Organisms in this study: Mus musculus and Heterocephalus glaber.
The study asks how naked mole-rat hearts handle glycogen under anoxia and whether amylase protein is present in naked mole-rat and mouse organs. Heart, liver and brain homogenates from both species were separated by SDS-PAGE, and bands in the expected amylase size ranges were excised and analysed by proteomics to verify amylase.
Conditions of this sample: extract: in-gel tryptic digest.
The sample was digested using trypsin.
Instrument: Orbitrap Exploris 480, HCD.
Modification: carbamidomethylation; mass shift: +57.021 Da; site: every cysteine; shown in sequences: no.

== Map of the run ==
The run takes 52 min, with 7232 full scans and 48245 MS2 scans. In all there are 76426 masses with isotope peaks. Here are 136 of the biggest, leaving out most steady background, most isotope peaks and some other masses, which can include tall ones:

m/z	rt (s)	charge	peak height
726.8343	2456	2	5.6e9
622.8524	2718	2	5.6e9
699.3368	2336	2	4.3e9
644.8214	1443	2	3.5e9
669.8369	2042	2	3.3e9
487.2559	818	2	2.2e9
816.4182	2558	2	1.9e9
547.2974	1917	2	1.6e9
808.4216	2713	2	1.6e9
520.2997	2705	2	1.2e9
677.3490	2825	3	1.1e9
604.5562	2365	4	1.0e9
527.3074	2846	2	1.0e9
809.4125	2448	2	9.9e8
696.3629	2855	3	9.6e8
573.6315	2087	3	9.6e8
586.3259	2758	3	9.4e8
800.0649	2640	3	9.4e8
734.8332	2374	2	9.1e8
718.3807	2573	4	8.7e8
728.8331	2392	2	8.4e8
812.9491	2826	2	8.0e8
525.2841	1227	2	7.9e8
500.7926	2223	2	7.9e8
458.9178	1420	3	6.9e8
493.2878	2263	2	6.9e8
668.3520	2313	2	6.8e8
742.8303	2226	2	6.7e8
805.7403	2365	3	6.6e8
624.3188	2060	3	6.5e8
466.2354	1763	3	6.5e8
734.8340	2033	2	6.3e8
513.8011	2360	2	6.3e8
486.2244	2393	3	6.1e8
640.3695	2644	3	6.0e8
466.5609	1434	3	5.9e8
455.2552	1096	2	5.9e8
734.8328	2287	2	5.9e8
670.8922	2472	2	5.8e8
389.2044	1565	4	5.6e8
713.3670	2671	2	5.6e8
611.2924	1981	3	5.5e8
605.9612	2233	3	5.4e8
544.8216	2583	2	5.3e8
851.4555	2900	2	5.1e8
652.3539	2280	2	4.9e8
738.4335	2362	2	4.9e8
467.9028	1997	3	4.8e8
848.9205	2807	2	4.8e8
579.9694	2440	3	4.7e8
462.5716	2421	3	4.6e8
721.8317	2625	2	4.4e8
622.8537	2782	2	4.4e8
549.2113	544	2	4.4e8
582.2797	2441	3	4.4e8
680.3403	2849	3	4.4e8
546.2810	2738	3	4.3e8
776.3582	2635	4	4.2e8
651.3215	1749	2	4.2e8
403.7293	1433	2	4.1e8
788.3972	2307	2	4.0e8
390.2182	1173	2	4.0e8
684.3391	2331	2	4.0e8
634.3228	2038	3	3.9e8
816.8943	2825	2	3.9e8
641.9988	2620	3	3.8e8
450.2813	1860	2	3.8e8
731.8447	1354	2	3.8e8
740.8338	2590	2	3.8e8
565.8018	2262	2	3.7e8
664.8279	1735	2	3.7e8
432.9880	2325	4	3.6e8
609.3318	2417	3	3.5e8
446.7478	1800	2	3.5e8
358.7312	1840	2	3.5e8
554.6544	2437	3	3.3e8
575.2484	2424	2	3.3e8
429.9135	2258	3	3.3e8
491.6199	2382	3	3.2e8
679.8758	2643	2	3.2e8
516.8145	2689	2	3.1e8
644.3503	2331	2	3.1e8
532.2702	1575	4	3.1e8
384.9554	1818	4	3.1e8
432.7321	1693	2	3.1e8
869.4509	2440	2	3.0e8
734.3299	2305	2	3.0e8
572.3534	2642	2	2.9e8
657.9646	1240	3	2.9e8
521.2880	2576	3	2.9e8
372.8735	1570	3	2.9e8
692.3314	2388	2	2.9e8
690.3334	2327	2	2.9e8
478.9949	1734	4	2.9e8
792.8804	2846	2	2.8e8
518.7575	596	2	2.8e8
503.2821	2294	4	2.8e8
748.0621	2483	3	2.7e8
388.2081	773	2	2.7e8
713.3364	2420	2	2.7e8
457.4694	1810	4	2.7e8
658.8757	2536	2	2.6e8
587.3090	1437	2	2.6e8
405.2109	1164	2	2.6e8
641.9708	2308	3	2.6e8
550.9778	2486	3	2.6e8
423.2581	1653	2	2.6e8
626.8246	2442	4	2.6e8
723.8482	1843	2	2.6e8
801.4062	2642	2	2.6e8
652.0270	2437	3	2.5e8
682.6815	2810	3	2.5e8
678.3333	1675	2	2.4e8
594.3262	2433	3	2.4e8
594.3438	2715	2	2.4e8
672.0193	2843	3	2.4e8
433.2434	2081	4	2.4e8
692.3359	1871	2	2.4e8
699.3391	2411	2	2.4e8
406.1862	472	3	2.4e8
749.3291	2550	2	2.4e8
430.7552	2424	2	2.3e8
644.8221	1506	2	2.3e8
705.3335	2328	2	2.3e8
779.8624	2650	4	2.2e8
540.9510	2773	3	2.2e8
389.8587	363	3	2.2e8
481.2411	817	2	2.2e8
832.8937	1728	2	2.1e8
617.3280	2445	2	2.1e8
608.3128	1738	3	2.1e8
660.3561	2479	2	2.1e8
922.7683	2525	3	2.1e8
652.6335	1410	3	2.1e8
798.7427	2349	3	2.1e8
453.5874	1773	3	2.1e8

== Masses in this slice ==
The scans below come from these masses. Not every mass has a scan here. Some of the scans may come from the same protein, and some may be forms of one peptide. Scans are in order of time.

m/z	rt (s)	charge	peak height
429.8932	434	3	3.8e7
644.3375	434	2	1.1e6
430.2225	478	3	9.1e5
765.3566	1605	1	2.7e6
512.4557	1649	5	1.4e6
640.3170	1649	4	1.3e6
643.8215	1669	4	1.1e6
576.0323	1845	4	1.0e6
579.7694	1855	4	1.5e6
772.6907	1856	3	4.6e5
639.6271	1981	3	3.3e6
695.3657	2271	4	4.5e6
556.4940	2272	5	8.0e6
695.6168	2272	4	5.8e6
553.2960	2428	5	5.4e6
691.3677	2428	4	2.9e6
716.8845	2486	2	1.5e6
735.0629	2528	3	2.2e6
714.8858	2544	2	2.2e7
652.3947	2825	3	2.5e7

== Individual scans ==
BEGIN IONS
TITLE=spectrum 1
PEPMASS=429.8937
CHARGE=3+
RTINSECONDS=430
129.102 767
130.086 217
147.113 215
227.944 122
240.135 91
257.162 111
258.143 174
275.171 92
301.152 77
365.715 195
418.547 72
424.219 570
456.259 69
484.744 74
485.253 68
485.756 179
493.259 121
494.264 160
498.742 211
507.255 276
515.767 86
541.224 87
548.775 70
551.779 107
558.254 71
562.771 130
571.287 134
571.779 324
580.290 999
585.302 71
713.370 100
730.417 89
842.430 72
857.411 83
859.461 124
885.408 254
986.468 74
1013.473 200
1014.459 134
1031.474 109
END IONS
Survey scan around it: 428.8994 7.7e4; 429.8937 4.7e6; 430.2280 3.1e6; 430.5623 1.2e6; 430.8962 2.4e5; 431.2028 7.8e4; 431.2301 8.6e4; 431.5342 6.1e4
Annotation: 580.290 (y10++), 129.102 (y1-H2O), 424.219 (parent-NH3+++), 571.779 (y10-NH3++), 507.255 (b9++), 130.086 (y1-NH3), 147.113 (y1), 498.742 (b9-NH3++), 365.715 (y6++), 485.756 (y8-NH3++), 258.143 (y2-NH3), 494.264 (y8++), 571.287 (b10++), 562.771 (b10-NH3++), 859.461 (y7), 257.162 (y2-H2O), 551.779 (y9++), 275.171 (y2), 730.417 (y6), 541.224 (b5-NH3), 301.152 (b3), 842.430 (y7-NH3), 558.254 (b5), 456.259 (int ELRG), 485.253 (y8-H2O++)
Best match: KGDQELRGEQK
Reliability: very high, 99%
Alternatives: none

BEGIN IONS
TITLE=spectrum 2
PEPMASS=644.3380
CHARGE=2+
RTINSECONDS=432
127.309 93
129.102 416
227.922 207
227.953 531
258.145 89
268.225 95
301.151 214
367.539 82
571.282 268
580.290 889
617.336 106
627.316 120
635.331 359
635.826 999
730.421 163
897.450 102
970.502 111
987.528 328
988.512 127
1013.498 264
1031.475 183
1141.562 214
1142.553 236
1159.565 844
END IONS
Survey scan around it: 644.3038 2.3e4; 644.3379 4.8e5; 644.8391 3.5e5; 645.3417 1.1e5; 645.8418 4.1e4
The same neutral mass as scan 1, at another charge and at about the same time. Recurring here: that scan's b3, b10++, y6 and y10++.
Annotation: 635.826 (parent-NH3++), 580.290 (y10++), 1159.565 (y10), 129.102 (y1-H2O), 635.331 (parent-H2O++), 987.528 (y8), 571.282 (b10++), 1013.498 (b9), 1142.553 (y10-NH3), 1141.562 (b10), 301.151 (b3), 730.421 (y6), 970.502 (y8-NH3), 617.336 (y5), 258.145 (y2-NH3)
Best match: KGDQELRGEQK
Reliability: very high, 99%
Alternatives: none

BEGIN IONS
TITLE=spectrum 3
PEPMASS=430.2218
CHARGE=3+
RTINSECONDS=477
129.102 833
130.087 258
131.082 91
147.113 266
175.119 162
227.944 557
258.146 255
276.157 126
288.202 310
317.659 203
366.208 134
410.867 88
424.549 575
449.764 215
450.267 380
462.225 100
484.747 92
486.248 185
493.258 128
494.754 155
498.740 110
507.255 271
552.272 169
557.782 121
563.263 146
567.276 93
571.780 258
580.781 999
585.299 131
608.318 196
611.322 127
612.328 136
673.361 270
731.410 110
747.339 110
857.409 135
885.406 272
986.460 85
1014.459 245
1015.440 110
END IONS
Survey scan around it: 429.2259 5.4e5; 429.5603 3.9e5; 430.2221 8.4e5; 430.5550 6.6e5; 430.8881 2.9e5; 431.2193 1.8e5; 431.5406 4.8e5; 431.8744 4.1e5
Relative to scan 2, the neutral mass is about 0.98 Da heavier. Shifted by that mass, divided by the ion's charge: that scan's b10++ to 571.780, y6 to 731.410, y10++ to 580.781.
Annotation: 580.781 (y10++), 129.102 (y1-H2O), 424.549 (parent-NH3+++), 507.255 (b9++), 147.113 (y1), 130.087 (y1-NH3), 571.780 (b10++), 258.146 (y2-H2O), 486.248 (y8-NH3++), 552.272 (y9++), 494.754 (y8++), 563.263 (b10-NH3++), 366.208 (y6++), 276.157 (y2), 731.410 (y6), 498.740 (b9-NH3++), 462.225 (y4)
Best match: KGDQELRGEQ[Deamidated]K
Reliability: very high, 99%
Alternatives: none

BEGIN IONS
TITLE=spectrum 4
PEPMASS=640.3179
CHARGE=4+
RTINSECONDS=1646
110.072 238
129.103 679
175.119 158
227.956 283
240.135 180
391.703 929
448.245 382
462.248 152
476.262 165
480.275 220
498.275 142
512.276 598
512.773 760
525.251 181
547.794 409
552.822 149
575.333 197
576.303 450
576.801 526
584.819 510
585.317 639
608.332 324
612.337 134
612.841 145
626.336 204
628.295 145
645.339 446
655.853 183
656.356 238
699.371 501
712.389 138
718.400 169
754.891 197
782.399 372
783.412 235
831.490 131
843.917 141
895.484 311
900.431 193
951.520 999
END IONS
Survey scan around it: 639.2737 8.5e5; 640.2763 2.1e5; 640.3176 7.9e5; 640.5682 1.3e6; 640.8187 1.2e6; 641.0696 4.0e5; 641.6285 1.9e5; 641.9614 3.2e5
Annotation: 951.520 (y8), 699.371 (y13++), 656.356 (y12++ M+1), 110.072 (Imm-H), 575.333 (y4), 754.891 (y14-NH3++), 900.431 (y16++), 655.853 (y12++), 240.135 (b2-H2O), 476.262 (y8++), 175.119 (y1), 462.248 (y3), 612.841 (y11++ M+1), 628.295 (b6-H2O), 712.389 (y5), 612.337 (y11++)
Best match: EKDTATLNCQSSGSKPAAHLTWR
Reliability: high, 90%
Alternatives: none

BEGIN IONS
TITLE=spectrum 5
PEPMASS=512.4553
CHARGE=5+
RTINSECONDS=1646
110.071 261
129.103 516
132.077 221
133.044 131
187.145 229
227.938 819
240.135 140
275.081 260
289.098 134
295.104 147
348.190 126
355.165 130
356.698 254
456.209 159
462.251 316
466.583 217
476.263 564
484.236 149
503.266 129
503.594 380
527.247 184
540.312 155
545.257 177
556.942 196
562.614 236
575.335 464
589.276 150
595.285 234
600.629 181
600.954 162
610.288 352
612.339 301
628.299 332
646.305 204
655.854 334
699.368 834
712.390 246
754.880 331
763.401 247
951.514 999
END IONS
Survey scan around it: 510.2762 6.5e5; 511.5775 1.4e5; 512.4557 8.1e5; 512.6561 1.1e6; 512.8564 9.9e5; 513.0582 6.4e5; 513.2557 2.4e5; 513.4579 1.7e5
Same neutral mass as scan 4, in a different charge state and at about the same time. Recurring here: scan 4's y3, y4, y5, y8, y8++, y11++, y12++ and y13++.
Annotation: 951.514 (y8), 699.368 (y13++), 476.263 (y8++), 575.335 (y4), 655.854 (y12++), 628.299 (b6-H2O), 754.880 (y14-NH3++), 462.251 (y3), 612.339 (y11++), 110.071 (Imm-H), 275.081 (int NC), 356.698 (y5++), 763.401 (y14++), 712.390 (y5), 562.614 (y15+++), 466.583 (y13+++), 646.305 (b6), 527.247 (b5-H2O), 600.629 (y16+++), 545.257 (b5), 456.209 (b4-H2O), 540.312 (y9++), 240.135 (b2-H2O), 289.098 (int CQ), 133.044 (Imm-C(cam)), 355.165 (b3-H2O), 348.190 (y5-NH3++)
Best match: EKDTATLNCQSSGSKPAAHLTWR
Reliability: very high, 99%
Alternatives: none

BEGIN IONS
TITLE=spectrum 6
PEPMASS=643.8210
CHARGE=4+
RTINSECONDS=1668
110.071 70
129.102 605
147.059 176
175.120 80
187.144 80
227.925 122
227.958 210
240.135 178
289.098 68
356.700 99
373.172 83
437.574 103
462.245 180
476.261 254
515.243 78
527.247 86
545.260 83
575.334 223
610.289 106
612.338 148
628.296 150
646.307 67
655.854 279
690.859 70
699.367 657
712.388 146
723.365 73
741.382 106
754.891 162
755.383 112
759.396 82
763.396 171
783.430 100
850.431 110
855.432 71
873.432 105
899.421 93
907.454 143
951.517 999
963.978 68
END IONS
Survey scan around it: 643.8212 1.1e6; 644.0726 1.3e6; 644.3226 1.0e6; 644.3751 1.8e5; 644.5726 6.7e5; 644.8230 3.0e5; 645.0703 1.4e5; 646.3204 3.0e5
Annotation: -
Best match: none found

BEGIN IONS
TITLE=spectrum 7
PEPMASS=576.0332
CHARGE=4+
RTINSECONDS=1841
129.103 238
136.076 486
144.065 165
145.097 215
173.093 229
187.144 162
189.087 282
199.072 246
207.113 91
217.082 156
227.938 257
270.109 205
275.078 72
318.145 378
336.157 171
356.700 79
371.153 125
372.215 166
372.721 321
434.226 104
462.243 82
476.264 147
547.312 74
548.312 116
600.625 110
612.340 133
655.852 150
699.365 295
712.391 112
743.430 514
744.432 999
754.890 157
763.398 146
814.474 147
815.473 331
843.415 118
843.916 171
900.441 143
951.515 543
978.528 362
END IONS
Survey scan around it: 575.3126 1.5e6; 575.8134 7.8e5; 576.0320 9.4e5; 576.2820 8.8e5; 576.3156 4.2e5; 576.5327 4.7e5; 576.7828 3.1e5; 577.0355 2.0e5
Against scan 5, this peptide measures about 257.14 Da lighter. The peaks in common include that scan's y5++, y8, y8++, y11++, y12++, y13++, y14++ and y16+++.
Annotation: 951.515 (y8), 699.365 (y13++), 189.087 (a2), 199.072 (b2-H2O), 270.109 (b3-H2O), 843.916 (y15++ M+1), 754.890 (y14-NH3++), 217.082 (b2), 655.852 (y12++), 476.264 (y8++), 763.398 (y14++), 900.441 (y16++), 612.340 (y11++), 371.153 (b4-H2O), 843.415 (y15++), 712.391 (y5), 600.625 (y16+++), 462.243 (y3), 356.700 (y5++)
Best match: DTATLNCQSSGSKPAAHLTWR
Reliability: very high, 99%
Alternatives: none

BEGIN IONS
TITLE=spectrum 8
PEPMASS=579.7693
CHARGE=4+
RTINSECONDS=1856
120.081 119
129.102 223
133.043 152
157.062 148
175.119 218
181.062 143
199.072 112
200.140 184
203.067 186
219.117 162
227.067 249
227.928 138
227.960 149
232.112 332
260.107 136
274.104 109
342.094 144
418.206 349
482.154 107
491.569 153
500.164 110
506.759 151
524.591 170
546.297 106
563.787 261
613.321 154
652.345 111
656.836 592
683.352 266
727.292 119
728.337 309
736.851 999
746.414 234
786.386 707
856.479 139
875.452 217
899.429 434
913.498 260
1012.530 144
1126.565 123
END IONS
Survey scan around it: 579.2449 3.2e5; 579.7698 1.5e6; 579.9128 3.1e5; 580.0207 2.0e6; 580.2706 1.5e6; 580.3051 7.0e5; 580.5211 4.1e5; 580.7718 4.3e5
Annotation: 736.851 (y13++), 786.386 (y14++), 656.836 (y12++), 418.206 (y4), 232.112 (int VC-CO), 728.337 (y13-NH3++), 563.787 (y10++), 227.067 (b2-H2O), 746.414 (y7), 175.119 (y1), 875.452 (y8), 524.591 (y14+++), 613.321 (y11++), 491.569 (y13+++), 133.043 (Imm-C(cam)), 506.759 (y9++), 342.094 (b3-H2O), 1012.530 (y9), 260.107 (int VC), 1126.565 (y10), 727.292 (b7-H2O), 500.164 (b5-H2O), 274.104 (int DGT), 546.297 (y5)
Best match: EDDGTNIVCSVNHESLKGADR
Reliability: very high, 99%
Alternatives: none

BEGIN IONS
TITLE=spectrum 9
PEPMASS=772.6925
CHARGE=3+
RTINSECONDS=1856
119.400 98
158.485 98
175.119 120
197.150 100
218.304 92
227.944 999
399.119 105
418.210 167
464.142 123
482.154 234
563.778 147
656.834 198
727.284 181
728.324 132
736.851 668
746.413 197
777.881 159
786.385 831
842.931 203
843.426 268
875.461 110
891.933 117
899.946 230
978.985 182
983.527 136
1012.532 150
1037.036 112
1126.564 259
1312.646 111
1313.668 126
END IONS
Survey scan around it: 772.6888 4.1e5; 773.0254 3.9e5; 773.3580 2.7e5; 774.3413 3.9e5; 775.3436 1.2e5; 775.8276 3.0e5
Same neutral mass as scan 8, in a different charge state and at about the same time. The peaks in common include that scan's y7, y8, y9, y10, y10++, y12++, y13++ and y14++.
Annotation: 786.385 (y14++), 736.851 (y13++), 843.426 (y15++ M+1), 1126.564 (y10), 899.946 (y16++), 842.931 (y15++), 656.834 (y12++), 746.413 (y7), 978.985 (y18++), 727.284 (b7-H2O), 418.210 (y4), 777.881 (y14-NH3++), 1012.532 (y9), 563.778 (y10++), 175.119 (y1), 1312.646 (y12), 875.461 (y8), 399.119 (b4-H2O)
Best match: EDDGTNIVCSVNHESLKGADR
Reliability: very high, 99%
Alternatives: none

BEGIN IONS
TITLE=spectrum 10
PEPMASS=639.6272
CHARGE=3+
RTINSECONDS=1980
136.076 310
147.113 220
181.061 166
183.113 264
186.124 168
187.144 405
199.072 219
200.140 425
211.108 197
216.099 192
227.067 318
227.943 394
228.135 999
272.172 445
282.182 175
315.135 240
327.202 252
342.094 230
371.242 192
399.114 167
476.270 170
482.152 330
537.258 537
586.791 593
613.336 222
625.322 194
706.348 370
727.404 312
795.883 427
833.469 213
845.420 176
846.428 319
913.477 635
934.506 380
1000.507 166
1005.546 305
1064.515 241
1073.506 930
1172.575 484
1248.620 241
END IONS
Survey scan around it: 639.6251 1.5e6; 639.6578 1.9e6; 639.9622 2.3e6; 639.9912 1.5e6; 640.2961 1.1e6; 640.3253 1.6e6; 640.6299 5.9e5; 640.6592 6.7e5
Relative to scan 8, this peptide measures about 399.19 Da lighter. Shifted by that mass, divided by the ion's charge: scan 8's y5 to 147.113 (y1 here), y8 to 476.270 (y4 here), y9 to 613.336 (y5 here), y13++ to 537.258 (y9++ here), y14++ to 586.791 (y10++ here).
Annotation: 1073.506 (y9), 913.477 (y8), 586.791 (y10++), 537.258 (y9++), 1172.575 (y10), 227.067 (b2-H2O), 327.202 (int NIV), 342.094 (b3-H2O), 613.336 (y5), 147.113 (y1), 476.270 (y4), 399.114 (b4-H2O)
Best match: EDDGTNIVCSVNHESLK
Reliability: high, 90%
Alternatives: none

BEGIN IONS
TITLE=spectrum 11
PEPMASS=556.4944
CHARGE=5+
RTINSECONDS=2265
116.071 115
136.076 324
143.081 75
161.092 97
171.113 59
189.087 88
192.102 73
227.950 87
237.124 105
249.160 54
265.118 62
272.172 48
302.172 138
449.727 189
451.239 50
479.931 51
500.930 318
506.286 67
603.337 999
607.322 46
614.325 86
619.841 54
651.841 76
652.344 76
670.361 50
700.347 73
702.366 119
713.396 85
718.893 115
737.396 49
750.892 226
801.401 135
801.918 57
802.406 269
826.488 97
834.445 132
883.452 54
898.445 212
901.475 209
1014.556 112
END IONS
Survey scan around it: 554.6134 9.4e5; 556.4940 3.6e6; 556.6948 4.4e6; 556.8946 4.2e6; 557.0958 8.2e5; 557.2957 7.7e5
Annotation: 603.337 (y5), 136.076 (Imm-Y), 500.930 (y13+++), 802.406 (b7), 750.892 (y13++), 901.475 (b8), 302.172 (y5++), 702.366 (y12++), 718.893 (y13-CH4SO++), 1014.556 (b9), 237.124 (int YT-CO), 161.092 (a2), 189.087 (b2), 652.344 (y11++ M+1), 651.841 (y11++), 700.347 (y6-H2O), 506.286 (y4), 265.118 (int YT), 619.841 (y11-CH4SO++), 451.239 (b8++), 272.172 (y2), 607.322 (y10-H2O++)
Best match: STSQRIEVLYTPTAM[Oxidation]IRPDPPHPR
Reliability: high, 90%
Alternatives: none

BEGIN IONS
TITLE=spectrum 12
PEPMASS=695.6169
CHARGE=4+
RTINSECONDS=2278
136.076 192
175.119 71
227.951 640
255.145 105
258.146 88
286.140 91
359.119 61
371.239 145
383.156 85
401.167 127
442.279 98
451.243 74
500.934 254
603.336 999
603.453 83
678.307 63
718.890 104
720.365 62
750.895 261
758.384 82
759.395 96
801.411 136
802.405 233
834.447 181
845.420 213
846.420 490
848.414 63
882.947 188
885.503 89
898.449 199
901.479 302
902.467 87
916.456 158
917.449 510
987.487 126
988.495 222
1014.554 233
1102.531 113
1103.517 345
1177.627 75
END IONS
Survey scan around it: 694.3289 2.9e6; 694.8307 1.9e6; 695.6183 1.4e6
Annotation: 603.336 (y5), 901.479 (b8), 750.895 (y13++), 500.934 (y13+++), 802.405 (b7), 1014.554 (b9), 136.076 (Imm-Y), 882.947 (y15++), 801.411 (y14++), 255.145 (y2-NH3), 718.890 (y13-CH4SO++), 758.384 (b20+++), 1177.627 (b10), 451.243 (b8++), 175.119 (y1)
Best match: STSQRIEVLYTPTAM[Oxidation]IRPDPPHPR as its M+1 isotope
Reliability: high, 85%
Alternatives: none

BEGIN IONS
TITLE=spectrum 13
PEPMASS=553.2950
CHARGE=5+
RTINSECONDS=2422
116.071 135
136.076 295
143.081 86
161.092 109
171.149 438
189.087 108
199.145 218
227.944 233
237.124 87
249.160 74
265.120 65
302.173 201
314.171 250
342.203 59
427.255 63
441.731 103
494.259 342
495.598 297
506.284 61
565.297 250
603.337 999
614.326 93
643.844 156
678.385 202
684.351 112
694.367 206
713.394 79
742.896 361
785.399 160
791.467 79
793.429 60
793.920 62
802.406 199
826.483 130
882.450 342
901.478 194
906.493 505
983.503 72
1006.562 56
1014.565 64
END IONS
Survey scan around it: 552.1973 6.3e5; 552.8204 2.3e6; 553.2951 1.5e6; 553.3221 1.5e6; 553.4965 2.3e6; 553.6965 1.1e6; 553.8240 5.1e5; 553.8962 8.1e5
Compared with scan 11, this peptide measures about 16.00 Da lighter. The peaks in common include that scan's b2, b7, b8, b9, y4, y5 and y5++. Shifted by that mass, divided by the ion's charge: scan 11's y11++ to 643.844, y12++ to 694.367, y13++ to 742.896, y13+++ to 495.598.
Annotation: 603.337 (y5), 742.896 (y13++), 495.598 (y13+++), 136.076 (Imm-Y), 694.367 (y12++), 302.173 (y5++), 802.406 (b7), 901.478 (b8), 643.844 (y11++), 161.092 (a2), 189.087 (b2), 237.124 (int YT-CO), 265.120 (int YT), 1014.565 (b9), 506.284 (y4), 793.429 (y14++), 342.203 (int IEV)
Best match: STSQRIEVLYTPTAMIRPDPPHPR
Reliability: high, 90%
Alternatives: none

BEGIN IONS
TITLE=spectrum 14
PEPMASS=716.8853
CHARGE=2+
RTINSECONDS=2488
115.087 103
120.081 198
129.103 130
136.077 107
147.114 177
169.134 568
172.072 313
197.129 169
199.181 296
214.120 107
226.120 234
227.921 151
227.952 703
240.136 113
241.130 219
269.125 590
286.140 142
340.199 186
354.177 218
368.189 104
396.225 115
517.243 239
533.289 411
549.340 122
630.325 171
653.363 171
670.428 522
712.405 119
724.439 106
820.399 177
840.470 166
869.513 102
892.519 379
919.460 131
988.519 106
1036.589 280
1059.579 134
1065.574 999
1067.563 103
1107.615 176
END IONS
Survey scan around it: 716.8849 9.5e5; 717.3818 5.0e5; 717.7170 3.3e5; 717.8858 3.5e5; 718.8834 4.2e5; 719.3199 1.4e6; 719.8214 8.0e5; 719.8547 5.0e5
Annotation: 1065.574 (y8), 269.125 (b3), 533.289 (y8++), 172.072 (b2), 517.243 (int PQQY), 241.130 (a3), 354.177 (int PQQ), 340.199 (a4), 147.114 (y1), 820.399 (int PQQYLW[Trp->Kynurenin]), 630.325 (int PQQYL), 840.470 (y6), 129.103 (y1-H2O), 549.340 (y4), 712.405 (y5), 136.077 (Imm-Y), 368.189 (b4)
Best match: GNPVPQQYLW[Trp->Kynurenin]VK
Reliability: high, 85%
Alternatives: none

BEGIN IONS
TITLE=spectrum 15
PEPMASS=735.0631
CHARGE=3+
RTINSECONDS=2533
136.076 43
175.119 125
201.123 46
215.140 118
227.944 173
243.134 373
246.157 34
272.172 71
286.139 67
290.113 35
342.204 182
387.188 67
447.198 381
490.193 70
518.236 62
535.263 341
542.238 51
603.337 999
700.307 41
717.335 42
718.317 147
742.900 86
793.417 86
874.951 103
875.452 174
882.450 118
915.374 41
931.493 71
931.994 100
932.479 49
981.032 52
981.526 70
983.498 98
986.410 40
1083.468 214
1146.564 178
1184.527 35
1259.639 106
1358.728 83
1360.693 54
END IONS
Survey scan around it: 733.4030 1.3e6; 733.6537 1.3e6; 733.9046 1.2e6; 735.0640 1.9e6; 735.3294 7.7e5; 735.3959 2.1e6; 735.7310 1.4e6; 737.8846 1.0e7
Relative to scan 13, the neutral mass is about 559.27 Da lighter. Shared peaks include that scan's y5, y13++ and y14++. Moved by the same mass: scan 13's b7 to 243.134 (b2 here), b8 to 342.204 (b3 here).
Annotation: 603.337 (y5), 447.198 (int DPPH), 243.134 (b2), 342.204 (b3), 875.452 (y15++ M+1), 175.119 (y1), 215.140 (a2), 874.951 (y15++), 931.994 (y16++ M+1), 742.900 (y13++), 793.417 (y14++), 931.493 (y16++), 272.172 (y2), 981.526 (y17++ M+1), 981.032 (y17++), 136.076 (Imm-Y)
Best match: IEVLYTPTAMIRPDPPHPR
Reliability: high, 90%
Alternatives: none

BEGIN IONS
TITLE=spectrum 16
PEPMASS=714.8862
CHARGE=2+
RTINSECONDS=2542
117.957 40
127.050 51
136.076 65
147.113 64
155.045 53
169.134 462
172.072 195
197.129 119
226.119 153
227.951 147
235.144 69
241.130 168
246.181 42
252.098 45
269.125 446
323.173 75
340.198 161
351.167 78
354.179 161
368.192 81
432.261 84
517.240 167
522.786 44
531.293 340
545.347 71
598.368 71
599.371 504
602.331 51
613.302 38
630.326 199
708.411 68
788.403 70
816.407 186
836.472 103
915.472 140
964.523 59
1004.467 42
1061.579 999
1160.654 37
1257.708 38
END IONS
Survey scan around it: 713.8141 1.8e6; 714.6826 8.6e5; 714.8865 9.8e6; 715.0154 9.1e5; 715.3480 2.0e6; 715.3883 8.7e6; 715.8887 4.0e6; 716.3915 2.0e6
Against scan 14, this peptide measures about 4.00 Da lighter. Shared peaks include scan 14's b2, b3, b4 and y1. Shifted by that mass, divided by the ion's charge: scan 14's y4 to 545.347, y5 to 708.411, y6 to 836.472, y8 to 1061.579, y8++ to 531.293.
Annotation: 1061.579 (y8), 169.134 (int PV-CO), 269.125 (b3), 531.293 (y8++), 630.326 (int PQQYL), 172.072 (b2), 816.407 (int PQQYLW), 241.130 (a3), 517.240 (int PQQY), 354.179 (int PQQ), 340.198 (a4), 226.119 (int PQ), 197.129 (int PV), 836.472 (y6), 432.261 (y3), 368.192 (b4), 351.167 (b4-NH3), 545.347 (y4), 708.411 (y5), 136.076 (Imm-Y), 147.113 (y1), 964.523 (y7), 155.045 (b2-NH3), 252.098 (b3-NH3), 522.786 (y8-NH3++), 246.181 (y2), 1257.708 (y10), 1160.654 (y9)
Best match: GNPVPQQYLWVK
Reliability: very high, 99%
Alternatives: none

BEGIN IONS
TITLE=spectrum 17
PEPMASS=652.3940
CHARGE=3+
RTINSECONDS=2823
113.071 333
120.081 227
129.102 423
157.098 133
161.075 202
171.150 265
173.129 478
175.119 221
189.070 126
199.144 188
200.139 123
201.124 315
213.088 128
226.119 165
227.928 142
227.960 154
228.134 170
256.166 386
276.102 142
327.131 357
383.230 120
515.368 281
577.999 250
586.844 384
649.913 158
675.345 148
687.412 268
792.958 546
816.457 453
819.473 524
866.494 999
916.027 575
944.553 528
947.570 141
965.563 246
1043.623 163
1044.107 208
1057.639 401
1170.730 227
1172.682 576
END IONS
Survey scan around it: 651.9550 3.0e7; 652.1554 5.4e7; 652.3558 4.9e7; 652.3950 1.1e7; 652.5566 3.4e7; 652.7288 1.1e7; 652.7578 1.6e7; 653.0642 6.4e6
Annotation: 1172.682 (y10), 819.473 (y7), 173.129 (a2), 586.844 (y10++), 201.124 (b2), 175.119 (y1), 947.570 (y8), 383.230 (b4-H2O)
Best match: SLVTVLGIPQKPIITGYR
Reliability: high, 90%
Alternatives: none

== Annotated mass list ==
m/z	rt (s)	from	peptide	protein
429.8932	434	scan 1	KGDQELRGEQK	CADM3
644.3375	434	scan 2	KGDQELRGEQK	CADM3
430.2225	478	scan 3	KGDQELRGEQ[Deamidated]K	CADM3
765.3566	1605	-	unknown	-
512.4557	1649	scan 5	EKDTATLNCQSSGSKPAAHLTWR	CADM3
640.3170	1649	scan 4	EKDTATLNCQSSGSKPAAHLTWR	CADM3
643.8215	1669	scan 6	unknown	-
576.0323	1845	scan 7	DTATLNCQSSGSKPAAHLTWR	CADM3
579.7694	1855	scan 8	EDDGTNIVCSVNHESLKGADR	CADM3
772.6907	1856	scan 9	EDDGTNIVCSVNHESLKGADR	CADM3
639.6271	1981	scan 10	EDDGTNIVCSVNHESLK	CADM3
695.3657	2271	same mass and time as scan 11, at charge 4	STSQRIEVLYTPTAM[Oxidation]IRPDPPHPR	CADM3
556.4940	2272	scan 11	STSQRIEVLYTPTAM[Oxidation]IRPDPPHPR	CADM3
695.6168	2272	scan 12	STSQRIEVLYTPTAM[Oxidation]IRPDPPHPR as its M+1 isotope	CADM3
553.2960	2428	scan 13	STSQRIEVLYTPTAMIRPDPPHPR	CADM3
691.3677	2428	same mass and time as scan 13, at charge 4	STSQRIEVLYTPTAMIRPDPPHPR	CADM3
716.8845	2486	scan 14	GNPVPQQYLW[Trp->Kynurenin]VK	CADM3
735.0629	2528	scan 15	IEVLYTPTAMIRPDPPHPR	CADM3
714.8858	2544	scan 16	GNPVPQQYLWVK	CADM3
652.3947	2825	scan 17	SLVTVLGIPQKPIITGYR	CADM3

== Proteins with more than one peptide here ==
- Scans 1, 2, 3, 4, 5, 7, 8, 9, 10, 11, 12, 13, 14, 15, 16 and 17: 9 peptides of Cell adhesion molecule 3 (CADM3, G5BWN0, Heterocephalus glaber). These scans cover residues 154-171, 176-209, 232-276 and 289-300 of its 429 residues.